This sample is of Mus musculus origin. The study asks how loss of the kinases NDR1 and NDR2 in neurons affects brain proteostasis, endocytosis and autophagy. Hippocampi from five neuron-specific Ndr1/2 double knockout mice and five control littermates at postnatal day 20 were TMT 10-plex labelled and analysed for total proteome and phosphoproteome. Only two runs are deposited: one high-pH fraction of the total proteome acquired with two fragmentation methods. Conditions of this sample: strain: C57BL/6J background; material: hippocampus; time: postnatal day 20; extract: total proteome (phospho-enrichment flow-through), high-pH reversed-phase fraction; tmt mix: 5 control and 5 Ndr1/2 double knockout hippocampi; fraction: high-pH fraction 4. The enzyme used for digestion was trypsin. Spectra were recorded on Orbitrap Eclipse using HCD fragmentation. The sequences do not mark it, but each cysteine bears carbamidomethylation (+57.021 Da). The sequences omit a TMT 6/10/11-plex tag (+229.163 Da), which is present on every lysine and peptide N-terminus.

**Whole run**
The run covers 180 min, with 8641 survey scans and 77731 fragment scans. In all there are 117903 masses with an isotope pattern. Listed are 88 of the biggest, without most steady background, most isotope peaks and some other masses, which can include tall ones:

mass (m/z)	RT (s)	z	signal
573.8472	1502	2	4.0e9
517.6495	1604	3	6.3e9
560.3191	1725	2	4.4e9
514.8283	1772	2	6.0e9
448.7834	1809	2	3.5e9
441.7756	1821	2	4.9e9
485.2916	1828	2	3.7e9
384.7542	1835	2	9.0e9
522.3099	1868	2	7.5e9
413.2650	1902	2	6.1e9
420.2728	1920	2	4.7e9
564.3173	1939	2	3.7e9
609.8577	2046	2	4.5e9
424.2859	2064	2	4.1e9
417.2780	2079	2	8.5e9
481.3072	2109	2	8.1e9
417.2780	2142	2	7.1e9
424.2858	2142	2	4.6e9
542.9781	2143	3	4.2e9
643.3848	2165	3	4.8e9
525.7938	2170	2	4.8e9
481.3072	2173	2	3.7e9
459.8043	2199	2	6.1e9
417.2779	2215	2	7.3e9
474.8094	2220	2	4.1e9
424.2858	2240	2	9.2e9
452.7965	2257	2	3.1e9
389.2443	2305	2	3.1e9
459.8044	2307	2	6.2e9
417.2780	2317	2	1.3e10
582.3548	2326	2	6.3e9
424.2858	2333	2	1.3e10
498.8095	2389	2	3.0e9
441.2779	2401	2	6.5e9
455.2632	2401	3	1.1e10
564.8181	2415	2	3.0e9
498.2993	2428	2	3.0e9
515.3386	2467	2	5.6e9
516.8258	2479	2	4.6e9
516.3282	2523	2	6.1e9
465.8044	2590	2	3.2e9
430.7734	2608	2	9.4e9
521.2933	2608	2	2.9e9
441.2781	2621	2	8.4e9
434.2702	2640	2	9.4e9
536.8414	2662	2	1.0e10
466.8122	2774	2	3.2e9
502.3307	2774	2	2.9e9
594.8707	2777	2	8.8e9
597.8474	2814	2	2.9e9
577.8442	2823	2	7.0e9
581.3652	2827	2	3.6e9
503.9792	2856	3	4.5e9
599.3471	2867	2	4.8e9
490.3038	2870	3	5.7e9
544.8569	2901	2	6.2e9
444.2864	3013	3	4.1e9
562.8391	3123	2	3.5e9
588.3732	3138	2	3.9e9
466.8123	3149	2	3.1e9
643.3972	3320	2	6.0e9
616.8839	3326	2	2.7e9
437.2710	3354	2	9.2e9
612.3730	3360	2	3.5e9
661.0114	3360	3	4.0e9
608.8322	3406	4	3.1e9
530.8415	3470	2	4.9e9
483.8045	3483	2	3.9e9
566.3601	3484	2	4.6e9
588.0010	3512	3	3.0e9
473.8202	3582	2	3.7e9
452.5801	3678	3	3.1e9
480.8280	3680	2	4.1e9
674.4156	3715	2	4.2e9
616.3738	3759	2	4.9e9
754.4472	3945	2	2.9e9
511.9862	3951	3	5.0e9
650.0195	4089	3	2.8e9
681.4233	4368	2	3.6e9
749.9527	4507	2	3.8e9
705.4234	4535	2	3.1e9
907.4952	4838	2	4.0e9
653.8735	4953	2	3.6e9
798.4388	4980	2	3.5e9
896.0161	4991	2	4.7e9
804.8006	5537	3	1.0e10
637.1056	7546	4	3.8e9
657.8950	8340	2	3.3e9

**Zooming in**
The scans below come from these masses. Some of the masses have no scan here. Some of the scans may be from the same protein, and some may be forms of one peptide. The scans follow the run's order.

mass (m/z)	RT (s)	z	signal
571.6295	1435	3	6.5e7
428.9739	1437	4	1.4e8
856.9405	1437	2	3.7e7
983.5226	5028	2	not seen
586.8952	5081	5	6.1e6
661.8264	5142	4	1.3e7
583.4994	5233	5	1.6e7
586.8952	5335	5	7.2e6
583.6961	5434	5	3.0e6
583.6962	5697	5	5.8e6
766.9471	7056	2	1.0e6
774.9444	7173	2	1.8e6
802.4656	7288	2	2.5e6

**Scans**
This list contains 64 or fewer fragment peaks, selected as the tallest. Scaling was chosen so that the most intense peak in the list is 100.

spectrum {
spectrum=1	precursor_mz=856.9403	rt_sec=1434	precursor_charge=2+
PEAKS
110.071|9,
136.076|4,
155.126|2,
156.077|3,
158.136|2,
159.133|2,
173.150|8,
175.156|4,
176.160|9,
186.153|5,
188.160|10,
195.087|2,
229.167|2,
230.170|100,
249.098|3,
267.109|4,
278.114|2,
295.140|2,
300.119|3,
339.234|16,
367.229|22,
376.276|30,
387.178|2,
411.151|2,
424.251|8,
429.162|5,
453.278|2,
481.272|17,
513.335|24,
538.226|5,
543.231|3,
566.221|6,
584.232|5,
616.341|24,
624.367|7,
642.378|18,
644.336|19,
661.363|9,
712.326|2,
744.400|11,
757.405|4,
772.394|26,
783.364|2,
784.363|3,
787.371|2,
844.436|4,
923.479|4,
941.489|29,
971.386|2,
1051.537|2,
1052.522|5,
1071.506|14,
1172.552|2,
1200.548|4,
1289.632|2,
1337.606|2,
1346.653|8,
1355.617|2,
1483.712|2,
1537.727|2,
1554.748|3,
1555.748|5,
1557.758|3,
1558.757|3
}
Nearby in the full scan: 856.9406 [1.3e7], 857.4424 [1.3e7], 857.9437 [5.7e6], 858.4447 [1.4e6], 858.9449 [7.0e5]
Interpretation: HGGYQPSDEHK - 99%
Source protein: Creatine kinase B-type (Ckb, Q04447)
Fragment assignments: y1 +K at 376.276, y2 +H at 513.335, y3 +E at 642.378, y4 +D at 757.405, y5 +S at 844.436, y6 +P at 941.489, y9 +GYQ at 1289.632, y10 +G at 1346.653, b1 +H at 367.229, b2 +G at 424.251, b3 +G at 481.272, b4 +Y at 644.336, b5 +Q at 772.394, b8 +PSD at 1071.506, b9 +E at 1200.548, b10 +H at 1337.606, y3-H2O at 624.367, y6-H2O at 923.479, y7-H2O at 1051.537, y7-NH3 at 1052.522, a1 at 339.234, a3 at 453.278, a4 at 616.341, a5 at 744.400, a9 at 1172.552, internal EH-H2O at 249.098, internal EH at 267.109, internal GGY at 278.114, internal PSD at 300.119, internal PSDE at 429.162, internal PSDEH at 566.221, imm(H) at 110.071, imm(Y) at 136.076, whole tag at 230.170

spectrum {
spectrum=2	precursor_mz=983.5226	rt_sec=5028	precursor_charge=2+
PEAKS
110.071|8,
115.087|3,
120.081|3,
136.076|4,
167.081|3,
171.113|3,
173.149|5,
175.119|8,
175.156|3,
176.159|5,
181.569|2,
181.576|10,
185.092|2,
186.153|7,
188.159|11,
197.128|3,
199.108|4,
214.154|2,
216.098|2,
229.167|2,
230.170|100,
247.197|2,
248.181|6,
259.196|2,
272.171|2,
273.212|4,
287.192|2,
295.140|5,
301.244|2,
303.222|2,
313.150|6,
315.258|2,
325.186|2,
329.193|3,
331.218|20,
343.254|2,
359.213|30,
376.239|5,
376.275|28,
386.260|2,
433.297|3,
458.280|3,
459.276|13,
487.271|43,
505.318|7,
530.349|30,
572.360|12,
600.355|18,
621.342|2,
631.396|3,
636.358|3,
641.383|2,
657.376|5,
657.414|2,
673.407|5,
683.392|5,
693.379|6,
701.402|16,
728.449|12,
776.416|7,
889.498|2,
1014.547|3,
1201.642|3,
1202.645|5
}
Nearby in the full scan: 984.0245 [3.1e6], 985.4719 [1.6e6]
Interpretation: EQLTPSQLM(ox)GMEK - 99%
Source protein: Transcription factor A, mitochondrial (Tfam, P40630)
Fragment assignments: y1 +K at 376.275, y2 +E at 505.318, y3 +M at 636.358, y4 +G at 693.379, b1 +E at 359.213, b2 +Q at 487.271, b3 +L at 600.355, b4 +T at 701.402, y5-CH4SO at 776.416, y6-CH4SO at 889.498, y9-CH4SO at 1201.642, b4-H2O at 683.392, a1 at 331.218, a2 at 459.276, a3 at 572.360, a4 at 673.407, internal PSQ-H2O at 295.140, internal PSQ at 313.150, whole tag at 230.170

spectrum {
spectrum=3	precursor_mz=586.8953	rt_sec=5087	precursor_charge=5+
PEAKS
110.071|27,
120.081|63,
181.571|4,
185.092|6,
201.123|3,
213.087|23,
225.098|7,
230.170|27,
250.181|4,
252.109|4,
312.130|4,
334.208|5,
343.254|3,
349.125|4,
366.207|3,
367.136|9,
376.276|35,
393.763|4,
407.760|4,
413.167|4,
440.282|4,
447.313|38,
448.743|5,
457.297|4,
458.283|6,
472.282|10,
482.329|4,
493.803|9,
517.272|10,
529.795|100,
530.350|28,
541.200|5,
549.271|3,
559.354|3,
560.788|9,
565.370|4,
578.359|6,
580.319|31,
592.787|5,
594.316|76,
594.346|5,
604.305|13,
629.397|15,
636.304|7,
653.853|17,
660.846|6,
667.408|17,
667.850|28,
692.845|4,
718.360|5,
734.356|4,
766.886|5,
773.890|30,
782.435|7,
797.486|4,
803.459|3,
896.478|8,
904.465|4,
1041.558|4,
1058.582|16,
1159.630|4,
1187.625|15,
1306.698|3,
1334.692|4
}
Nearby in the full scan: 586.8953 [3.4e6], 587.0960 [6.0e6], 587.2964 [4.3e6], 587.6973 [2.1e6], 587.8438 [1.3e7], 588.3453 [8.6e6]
Interpretation: LRFPAEDEFPDLSSHN(deam)NHM(ox)AK - 55%; LRFPAEDEFPDLSSHNN(deam)HM(ox)AK - 40%
Source protein: Creatine kinase B-type (Ckb, Q04447)
Fragment assignments for the first candidate: y1 +K at 376.276, y2 +A at 447.313, y3 +M(ox) at 594.346, y4++ +H at 366.207, y7++ +HN(deam)N at 549.271, y8++ +S at 592.787, y9++ +S at 636.304, y10++ +L at 692.845, b1 +L at 343.254, b2++ +R at 250.181, b5++ +FPA at 407.760, b6++ +E at 472.282, b7 +D at 1058.582, b7++ at 529.795, b8 +E at 1187.625, b8++ at 594.316, b9 +F at 1334.692, b9++ at 667.850, b11++ +PD at 773.890, y3-CH4SO at 530.350, y4-CH4SO at 667.408, y4-CH4SO++ at 334.208, y6-CH4SO at 896.478, y7-CH4SO++ at 517.272, y8-CH4SO++ at 560.788, y9-CH4SO++ at 604.305, y10-CH4SO++ at 660.846, b2-NH3 at 482.329, b3-NH3 at 629.397, b5-NH3 at 797.486, b7-NH3 at 1041.558, a8 at 1159.630, a9 at 1306.698, internal PD-CO at 185.092, internal LS at 201.123, internal PD at 213.087, internal SH at 225.098, internal NH at 252.109, internal SSH at 312.130, internal HN(deam)N at 367.136, internal PAED at 413.167, imm(H) at 110.071, imm(F) at 120.081, whole tag at 230.170

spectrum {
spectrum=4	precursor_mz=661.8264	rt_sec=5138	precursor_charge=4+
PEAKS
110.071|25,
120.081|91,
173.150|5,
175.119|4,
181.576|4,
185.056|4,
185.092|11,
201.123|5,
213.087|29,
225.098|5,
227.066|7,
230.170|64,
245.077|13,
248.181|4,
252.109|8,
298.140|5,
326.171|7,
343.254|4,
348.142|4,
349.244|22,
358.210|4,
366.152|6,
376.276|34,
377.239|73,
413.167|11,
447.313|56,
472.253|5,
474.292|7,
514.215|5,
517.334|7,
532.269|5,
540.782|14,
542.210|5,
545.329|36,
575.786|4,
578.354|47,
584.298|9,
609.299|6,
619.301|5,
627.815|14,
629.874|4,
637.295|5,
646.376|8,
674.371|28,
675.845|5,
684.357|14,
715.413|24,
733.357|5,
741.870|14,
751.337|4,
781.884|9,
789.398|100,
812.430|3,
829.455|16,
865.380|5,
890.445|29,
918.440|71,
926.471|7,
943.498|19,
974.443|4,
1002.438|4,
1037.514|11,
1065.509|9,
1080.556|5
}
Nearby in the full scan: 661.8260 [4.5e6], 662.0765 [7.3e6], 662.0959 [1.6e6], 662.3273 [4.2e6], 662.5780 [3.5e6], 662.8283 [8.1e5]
Interpretation: FPAEDEFPDLSSHNNHMAK - 99%
Source protein: Creatine kinase B-type (Ckb, Q04447)
Fragment assignments: y1 +K at 376.276, y2 +A at 447.313, y3 +M at 578.354, y4 +H at 715.413, y4++ at 358.210, y5 +N at 829.455, y6 +N at 943.498, y6++ at 472.253, y7 +H at 1080.556, y7++ at 540.782, y8++ +S at 584.298, y9++ +S at 627.815, y10++ +L at 684.357, y11++ +D at 741.870, y14+++ +EFP at 619.301, b1 +F at 377.239, b2 +P at 474.292, b3 +A at 545.329, b4 +E at 674.371, b5 +D at 789.398, b6 +E at 918.440, b7 +F at 1065.509, y5-NH3 at 812.430, y6-NH3 at 926.471, y7-NH3++ at 532.269, y8-NH3++ at 575.786, y10-NH3++ at 675.845, y11-NH3++ at 733.357, y12-NH3++ at 781.884, a1 at 349.244, a3 at 517.334, a4 at 646.376, a6 at 890.445, a7 at 1037.514, internal PD-CO at 185.092, internal LS at 201.123, internal PD at 213.087, internal SH at 225.098, internal ED-H2O at 227.066, internal ED at 245.077, internal HN at 252.109, internal PAE at 298.140, internal PDL at 326.171, internal HNN at 366.152, internal PAED at 413.167, internal PAEDE at 542.210, internal PDLSSH at 637.295, imm(H) at 110.071, imm(F) at 120.081, whole tag at 230.170

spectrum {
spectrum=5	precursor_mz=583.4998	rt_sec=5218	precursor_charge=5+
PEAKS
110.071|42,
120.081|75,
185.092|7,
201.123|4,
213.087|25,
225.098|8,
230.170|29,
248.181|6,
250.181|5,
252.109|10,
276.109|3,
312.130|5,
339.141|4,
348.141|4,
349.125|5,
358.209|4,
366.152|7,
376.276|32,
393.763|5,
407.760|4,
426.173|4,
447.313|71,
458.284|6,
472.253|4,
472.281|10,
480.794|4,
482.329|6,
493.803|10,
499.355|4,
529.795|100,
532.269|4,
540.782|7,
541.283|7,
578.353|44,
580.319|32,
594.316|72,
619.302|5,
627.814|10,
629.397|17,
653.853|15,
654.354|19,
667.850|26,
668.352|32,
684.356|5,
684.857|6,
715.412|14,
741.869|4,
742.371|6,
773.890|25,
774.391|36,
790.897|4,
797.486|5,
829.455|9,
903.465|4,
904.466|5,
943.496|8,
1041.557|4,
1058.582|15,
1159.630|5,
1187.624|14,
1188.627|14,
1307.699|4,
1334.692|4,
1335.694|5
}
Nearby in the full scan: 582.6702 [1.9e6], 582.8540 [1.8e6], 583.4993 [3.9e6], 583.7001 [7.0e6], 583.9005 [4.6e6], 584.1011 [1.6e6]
Relative to scan 4, the neutral mass is about 269.19 Da heavier. The peaks in common include that scan's y5, y6, y6++, y7++, y9++, y10++, y11++ and y14+++. Moved by the same mass: scan 4's b5 to 1058.582 (b7 here), b6 to 1187.624 (b8 here), b7 to 1334.692 (b9 here).
Interpretation: LRFPAEDEFPDLSSHNNHMAK - 99%
Source protein: Creatine kinase B-type (Ckb, Q04447)
Fragment assignments: y1 +K at 376.276, y2 +A at 447.313, y3 +M at 578.353, y4 +H at 715.412, y4++ at 358.209, y5 +N at 829.455, y6 +N at 943.496, y6++ at 472.253, y7++ +H at 540.782, y9++ +SS at 627.814, y10++ +L at 684.356, y11++ +D at 741.869, y14+++ +EFP at 619.302, b2 +LR at 499.355, b2++ at 250.181, b5++ +FPA at 407.760, b6++ +E at 472.281, b7 +D at 1058.582, b7++ at 529.795, b8 +E at 1187.624, b8++ at 594.316, b9 +F at 1334.692, b9++ at 667.850, b11++ +PD at 773.890, y7-NH3++ at 532.269, b2-NH3 at 482.329, b3-NH3 at 629.397, b5-NH3 at 797.486, b7-NH3 at 1041.557, a8 at 1159.630, internal PD-CO at 185.092, internal LS at 201.123, internal PD at 213.087, internal SH at 225.098, internal HN at 252.109, internal SSH at 312.130, internal SHN at 339.141, internal HNN at 366.152, internal SSHN at 426.173, imm(H) at 110.071, imm(F) at 120.081, whole tag at 230.170, y7++ isotope at 541.283, b9++ isotope at 668.352, y10++ isotope at 684.857, y11++ isotope at 742.371, b11++ isotope at 774.391, b8 isotope at 1188.627, b9 isotope at 1335.694

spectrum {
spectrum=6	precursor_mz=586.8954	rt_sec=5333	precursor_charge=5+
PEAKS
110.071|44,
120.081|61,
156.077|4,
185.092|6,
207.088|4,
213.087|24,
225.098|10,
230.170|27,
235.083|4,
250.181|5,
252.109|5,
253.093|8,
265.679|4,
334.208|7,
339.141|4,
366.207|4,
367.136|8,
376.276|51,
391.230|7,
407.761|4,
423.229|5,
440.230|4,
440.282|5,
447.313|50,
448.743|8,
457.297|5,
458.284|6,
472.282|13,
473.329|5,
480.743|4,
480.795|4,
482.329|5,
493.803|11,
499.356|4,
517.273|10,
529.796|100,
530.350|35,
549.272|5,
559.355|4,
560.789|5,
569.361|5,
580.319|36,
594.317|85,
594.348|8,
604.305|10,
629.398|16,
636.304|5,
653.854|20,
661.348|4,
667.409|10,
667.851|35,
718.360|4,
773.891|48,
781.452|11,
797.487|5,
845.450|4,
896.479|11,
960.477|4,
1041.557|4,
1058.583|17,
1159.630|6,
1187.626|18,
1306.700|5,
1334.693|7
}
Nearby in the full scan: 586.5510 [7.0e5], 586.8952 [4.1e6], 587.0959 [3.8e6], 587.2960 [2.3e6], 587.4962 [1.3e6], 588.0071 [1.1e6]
Relative to scan 5, the neutral mass is about 16.98 Da heavier. The peaks in common include that scan's b7++, b8, b8++, b9, b9++, b11++, y1 and y2. Shifted by that mass, divided by the ion's charge: scan 5's y6 to 960.477, y6++ to 480.743, y7++ to 549.272, y9++ to 636.304.
Interpretation: LRFPAEDEFPDLSSHN(deam)NHM(ox)AK - 95%
Source protein: Creatine kinase B-type (Ckb, Q04447)
Fragment assignments: y1 +K at 376.276, y2 +A at 447.313, y3 +M(ox) at 594.348, y4++ +H at 366.207, y5 +N at 845.450, y5++ at 423.229, y6 +N(deam) at 960.477, y6++ at 480.743, y7++ +H at 549.272, y9++ +SS at 636.304, b2 +LR at 499.356, b2++ at 250.181, b5++ +FPA at 407.761, b6++ +E at 472.282, b7 +D at 1058.583, b7++ at 529.796, b8 +E at 1187.626, b8++ at 594.317, b9 +F at 1334.693, b9++ at 667.851, b11++ +PD at 773.891, y3-CH4SO at 530.350, y4-CH4SO at 667.409, y4-CH4SO++ at 334.208, y5-CH4SO at 781.452, y5-CH4SO++ at 391.230, y6-CH4SO at 896.479, y6-CH4SO++ at 448.743, y7-CH4SO++ at 517.273, y9-CH4SO++ at 604.305, b2-NH3 at 482.329, b3-NH3 at 629.398, b5-NH3 at 797.487, b7-NH3 at 1041.557, a8 at 1159.630, a9 at 1306.700, internal PD-CO at 185.092, internal SH-H2O at 207.088, internal PD at 213.087, internal SH at 225.098, internal NH at 252.109, internal HN(deam) at 253.093, internal HN(deam)N at 367.136, imm(H) at 110.071, imm(F) at 120.081, whole tag at 230.170

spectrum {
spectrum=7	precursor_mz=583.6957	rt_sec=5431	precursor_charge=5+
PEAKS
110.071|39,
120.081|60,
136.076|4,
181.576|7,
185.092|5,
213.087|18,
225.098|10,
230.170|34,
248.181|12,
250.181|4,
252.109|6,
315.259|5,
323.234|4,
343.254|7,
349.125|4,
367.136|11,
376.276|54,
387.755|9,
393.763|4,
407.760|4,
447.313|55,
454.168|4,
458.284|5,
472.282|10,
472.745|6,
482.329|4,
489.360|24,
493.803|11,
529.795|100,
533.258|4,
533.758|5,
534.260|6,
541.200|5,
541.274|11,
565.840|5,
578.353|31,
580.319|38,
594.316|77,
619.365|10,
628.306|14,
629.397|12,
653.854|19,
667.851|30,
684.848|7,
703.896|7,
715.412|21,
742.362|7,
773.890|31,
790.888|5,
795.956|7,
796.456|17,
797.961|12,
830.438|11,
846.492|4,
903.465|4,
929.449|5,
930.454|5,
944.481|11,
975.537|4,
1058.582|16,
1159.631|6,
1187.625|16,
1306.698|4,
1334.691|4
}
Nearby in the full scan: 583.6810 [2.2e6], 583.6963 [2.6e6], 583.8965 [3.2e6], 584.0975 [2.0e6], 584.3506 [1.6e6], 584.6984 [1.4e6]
Relative to scan 5, the neutral mass is about 0.98 Da heavier. The peaks in common include scan 5's b8++, b9, b9++, b11++, y1, y2, y3 and y4. Moved by the same mass, divided by the ion's charge: that scan's y5 to 830.438, y6 to 944.481, y6++ to 472.745, y7++ to 541.274, y9++ to 628.306.
Interpretation: LRFPAEDEFPDLSSHNN(deam)HMAK - 85%; LRFPAEDEFPDLSSHN(deam)NHMAK - 10%
Source protein: Creatine kinase B-type (Ckb, Q04447)
Fragment assignments for the first candidate: y1 +K at 376.276, y2 +A at 447.313, y3 +M at 578.353, y4 +H at 715.412, y5 +N(deam) at 830.438, y6 +N at 944.481, y6++ at 472.745, y7++ +H at 541.274, y9++ +SS at 628.306, y10++ +L at 684.848, y11++ +D at 742.362, y12++ +P at 790.888, b1 +L at 343.254, b2++ +R at 250.181, b5++ +FPA at 407.760, b6++ +E at 472.282, b7 +D at 1058.582, b7++ at 529.795, b8 +E at 1187.625, b8++ at 594.316, b9 +F at 1334.691, b9++ at 667.851, b11++ +PD at 773.890, b2-NH3 at 482.329, b3-NH3 at 629.397, a1 at 315.259, a8 at 1159.631, a9 at 1306.698, internal PD-CO at 185.092, internal PD at 213.087, internal SH at 225.098, internal HN at 252.109, internal HNN(deam) at 367.136, internal SHNN(deam) at 454.168, imm(H) at 110.071, imm(F) at 120.081, whole tag at 230.170

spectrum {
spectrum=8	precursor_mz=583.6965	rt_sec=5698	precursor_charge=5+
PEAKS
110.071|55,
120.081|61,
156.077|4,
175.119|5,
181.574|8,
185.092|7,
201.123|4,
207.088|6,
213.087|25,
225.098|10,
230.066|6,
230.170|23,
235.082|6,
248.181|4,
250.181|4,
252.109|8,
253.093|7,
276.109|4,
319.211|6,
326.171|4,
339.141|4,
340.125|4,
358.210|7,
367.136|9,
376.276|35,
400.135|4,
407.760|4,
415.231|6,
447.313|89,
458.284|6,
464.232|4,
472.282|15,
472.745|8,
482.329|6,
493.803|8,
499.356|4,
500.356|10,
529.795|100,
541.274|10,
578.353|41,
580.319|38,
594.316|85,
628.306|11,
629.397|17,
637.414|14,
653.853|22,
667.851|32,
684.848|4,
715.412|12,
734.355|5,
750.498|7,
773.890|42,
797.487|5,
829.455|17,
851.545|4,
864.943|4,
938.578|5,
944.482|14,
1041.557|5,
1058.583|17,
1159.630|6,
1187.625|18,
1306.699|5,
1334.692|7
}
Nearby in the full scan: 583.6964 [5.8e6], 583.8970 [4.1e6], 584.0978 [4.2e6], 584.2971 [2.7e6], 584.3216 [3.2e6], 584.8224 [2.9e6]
Same precursor as scan 7, but 4 min later. A modification may sit on another residue here, which would move the fragments between the two sites. Shared peaks include that scan's y2, y3, y4, y6, y6++, y7++, y9++ and y10++.
Interpretation: LRFPAEDEFPDLSSHN(deam)NHMAK - 98%
Source protein: Creatine kinase B-type (Ckb, Q04447)
Fragment assignments: y1 +K at 376.276, y2 +A at 447.313, y3 +M at 578.353, y4 +H at 715.412, y4++ at 358.210, y5 +N at 829.455, y5++ at 415.231, y6 +N(deam) at 944.482, y6++ at 472.745, y7++ +H at 541.274, y9++ +SS at 628.306, y10++ +L at 684.848, b2 +LR at 499.356, b2++ at 250.181, b5++ +FPA at 407.760, b6++ +E at 472.282, b7 +D at 1058.583, b7++ at 529.795, b8 +E at 1187.625, b8++ at 594.316, b9 +F at 1334.692, b9++ at 667.851, b11++ +PD at 773.890, y6-NH3++ at 464.232, b2-NH3 at 482.329, b3-NH3 at 629.397, b5-NH3 at 797.487, b7-NH3 at 1041.557, b13-H2O++ at 864.943, a8 at 1159.630, a9 at 1306.699, internal PD-CO at 185.092, internal LS at 201.123, internal SH-H2O at 207.088, internal PD at 213.087, internal SH at 225.098, internal NH at 252.109, internal HN(deam) at 253.093, internal PDL at 326.171, internal SHN(deam) at 340.125, internal HN(deam)N at 367.136, imm(H) at 110.071, imm(F) at 120.081, whole tag at 230.170

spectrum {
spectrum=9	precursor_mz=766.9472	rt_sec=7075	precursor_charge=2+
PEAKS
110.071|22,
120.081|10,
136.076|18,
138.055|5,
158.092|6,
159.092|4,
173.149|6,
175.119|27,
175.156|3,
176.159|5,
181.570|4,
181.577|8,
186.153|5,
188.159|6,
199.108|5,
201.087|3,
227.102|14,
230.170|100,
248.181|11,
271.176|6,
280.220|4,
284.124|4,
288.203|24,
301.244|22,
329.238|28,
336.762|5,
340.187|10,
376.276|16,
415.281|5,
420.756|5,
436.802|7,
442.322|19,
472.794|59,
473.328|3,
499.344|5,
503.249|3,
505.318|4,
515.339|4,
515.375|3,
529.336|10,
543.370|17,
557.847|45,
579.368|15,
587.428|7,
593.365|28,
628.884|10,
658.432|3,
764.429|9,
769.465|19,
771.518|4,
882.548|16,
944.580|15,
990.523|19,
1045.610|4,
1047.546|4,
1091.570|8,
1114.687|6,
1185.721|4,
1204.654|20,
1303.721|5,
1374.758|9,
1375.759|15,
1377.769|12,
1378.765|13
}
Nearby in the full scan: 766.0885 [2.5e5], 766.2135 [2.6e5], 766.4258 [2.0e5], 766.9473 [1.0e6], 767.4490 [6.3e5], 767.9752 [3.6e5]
Interpretation: VLTPELYAELR - 99%
Source protein: Creatine kinase B-type (Ckb, Q04447)
Fragment assignments: y1 +R at 175.119, y2 +L at 288.203, y6 at 764.429, y8 +PE at 990.523, y9 +T at 1091.570, y10 +L at 1204.654, b1 +V at 329.238, b2 +L at 442.322, b3 +T at 543.370, b5 +PE at 769.465, b6 +L at 882.548, b7 +Y at 1045.610, y1-NH3 at 158.092, y2-NH3 at 271.176, a1 at 301.244, a3 at 515.375, internal PEL at 340.187, internal PELY at 503.249, imm(Y) at 136.076, whole tag at 230.170

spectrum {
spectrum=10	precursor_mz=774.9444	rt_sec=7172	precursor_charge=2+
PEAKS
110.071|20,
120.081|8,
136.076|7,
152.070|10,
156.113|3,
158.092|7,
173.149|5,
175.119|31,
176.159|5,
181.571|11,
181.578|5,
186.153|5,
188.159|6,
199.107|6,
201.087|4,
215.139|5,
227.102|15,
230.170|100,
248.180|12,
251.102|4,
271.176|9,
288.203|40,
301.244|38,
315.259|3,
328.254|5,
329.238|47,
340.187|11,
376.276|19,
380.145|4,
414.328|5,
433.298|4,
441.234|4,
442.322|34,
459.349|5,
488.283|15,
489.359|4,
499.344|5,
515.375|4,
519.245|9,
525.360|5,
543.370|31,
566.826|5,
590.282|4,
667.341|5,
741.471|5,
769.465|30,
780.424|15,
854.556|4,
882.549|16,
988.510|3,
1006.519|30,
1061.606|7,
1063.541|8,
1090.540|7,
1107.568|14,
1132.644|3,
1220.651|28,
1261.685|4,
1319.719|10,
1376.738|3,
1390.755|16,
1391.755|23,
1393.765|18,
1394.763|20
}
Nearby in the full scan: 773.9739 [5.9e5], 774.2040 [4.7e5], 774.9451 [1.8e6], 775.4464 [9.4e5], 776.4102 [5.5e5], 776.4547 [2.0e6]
Interpretation: no reliable match

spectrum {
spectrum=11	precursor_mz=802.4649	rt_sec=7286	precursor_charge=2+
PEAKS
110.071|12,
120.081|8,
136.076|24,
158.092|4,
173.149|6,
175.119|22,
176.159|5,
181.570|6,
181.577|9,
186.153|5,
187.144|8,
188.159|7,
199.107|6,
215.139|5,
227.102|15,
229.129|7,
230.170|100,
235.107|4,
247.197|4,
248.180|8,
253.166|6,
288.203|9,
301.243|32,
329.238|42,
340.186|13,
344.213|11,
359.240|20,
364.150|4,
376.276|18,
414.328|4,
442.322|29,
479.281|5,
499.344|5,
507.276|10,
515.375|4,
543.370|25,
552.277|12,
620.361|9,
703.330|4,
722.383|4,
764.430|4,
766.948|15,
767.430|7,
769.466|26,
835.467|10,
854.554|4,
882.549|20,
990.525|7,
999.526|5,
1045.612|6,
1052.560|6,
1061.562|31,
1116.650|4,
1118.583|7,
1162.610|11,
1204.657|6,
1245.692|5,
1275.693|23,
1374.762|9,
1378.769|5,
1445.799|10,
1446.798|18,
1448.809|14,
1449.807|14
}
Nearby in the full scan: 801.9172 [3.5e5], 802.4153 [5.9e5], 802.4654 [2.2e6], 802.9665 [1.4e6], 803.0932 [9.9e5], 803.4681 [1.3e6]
Relative to scan 9, this peptide measures about 71.04 Da heavier. Recurring here: scan 9's b1, b2, b3, b5, b6 and b7. Moved by the same mass: that scan's y2 to 359.240 (y3 here), y6 to 835.467 (y7 here), y8 to 1061.562 (y9 here), y9 to 1162.610 (y10 here), y10 to 1275.693 (y11 here).
Interpretation: VLTPELYAELRA - 99%
Source protein: Creatine kinase B-type (Ckb, Q04447)
Fragment assignments: y3 +LRA at 359.240, y6 +YAE at 722.383, y7 +L at 835.467, y9 +PE at 1061.562, y10 +T at 1162.610, y11 +L at 1275.693, b1 +V at 329.238, b2 +L at 442.322, b3 +T at 543.370, b5 +PE at 769.466, b6 +L at 882.549, b7 +Y at 1045.612, b8 +A at 1116.650, b9 +E at 1245.692, y2-NH3 at 229.129, a1 at 301.243, a2 at 414.328, a3 at 515.375, a6 at 854.554, internal LT-CO at 187.144, internal TP at 199.107, internal LT at 215.139, internal PE at 227.102, internal YA at 235.107, internal PEL at 340.186, internal YAE at 364.150, internal PELYAE at 703.330, imm(Y) at 136.076, whole tag at 230.170

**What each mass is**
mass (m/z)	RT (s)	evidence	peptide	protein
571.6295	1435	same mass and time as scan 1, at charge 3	HGGYQPSDEHK	Ckb
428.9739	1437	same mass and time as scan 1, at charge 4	HGGYQPSDEHK	Ckb
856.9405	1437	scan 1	HGGYQPSDEHK	Ckb
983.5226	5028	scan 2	EQLTPSQLM(ox)GMEK	Tfam
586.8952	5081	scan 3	LRFPAEDEFPDLSSHN(deam)NHM(ox)AK (site uncertain)	Ckb
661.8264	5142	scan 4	FPAEDEFPDLSSHNNHMAK	Ckb
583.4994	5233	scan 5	LRFPAEDEFPDLSSHNNHMAK	Ckb
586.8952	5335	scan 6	LRFPAEDEFPDLSSHN(deam)NHM(ox)AK	Ckb
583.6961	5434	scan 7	LRFPAEDEFPDLSSHNN(deam)HMAK (site uncertain)	Ckb
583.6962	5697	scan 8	LRFPAEDEFPDLSSHN(deam)NHMAK	Ckb
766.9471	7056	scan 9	VLTPELYAELR	Ckb
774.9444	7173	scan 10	not assigned	-
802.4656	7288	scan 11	VLTPELYAELRA	Ckb

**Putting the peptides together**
- Scans 1, 3, 4, 5, 6, 7, 8, 9 and 11: 5 peptides of Creatine kinase B-type (Ckb, Q04447). These scans cover residues 12-44 and 97-107 of its 381 residues.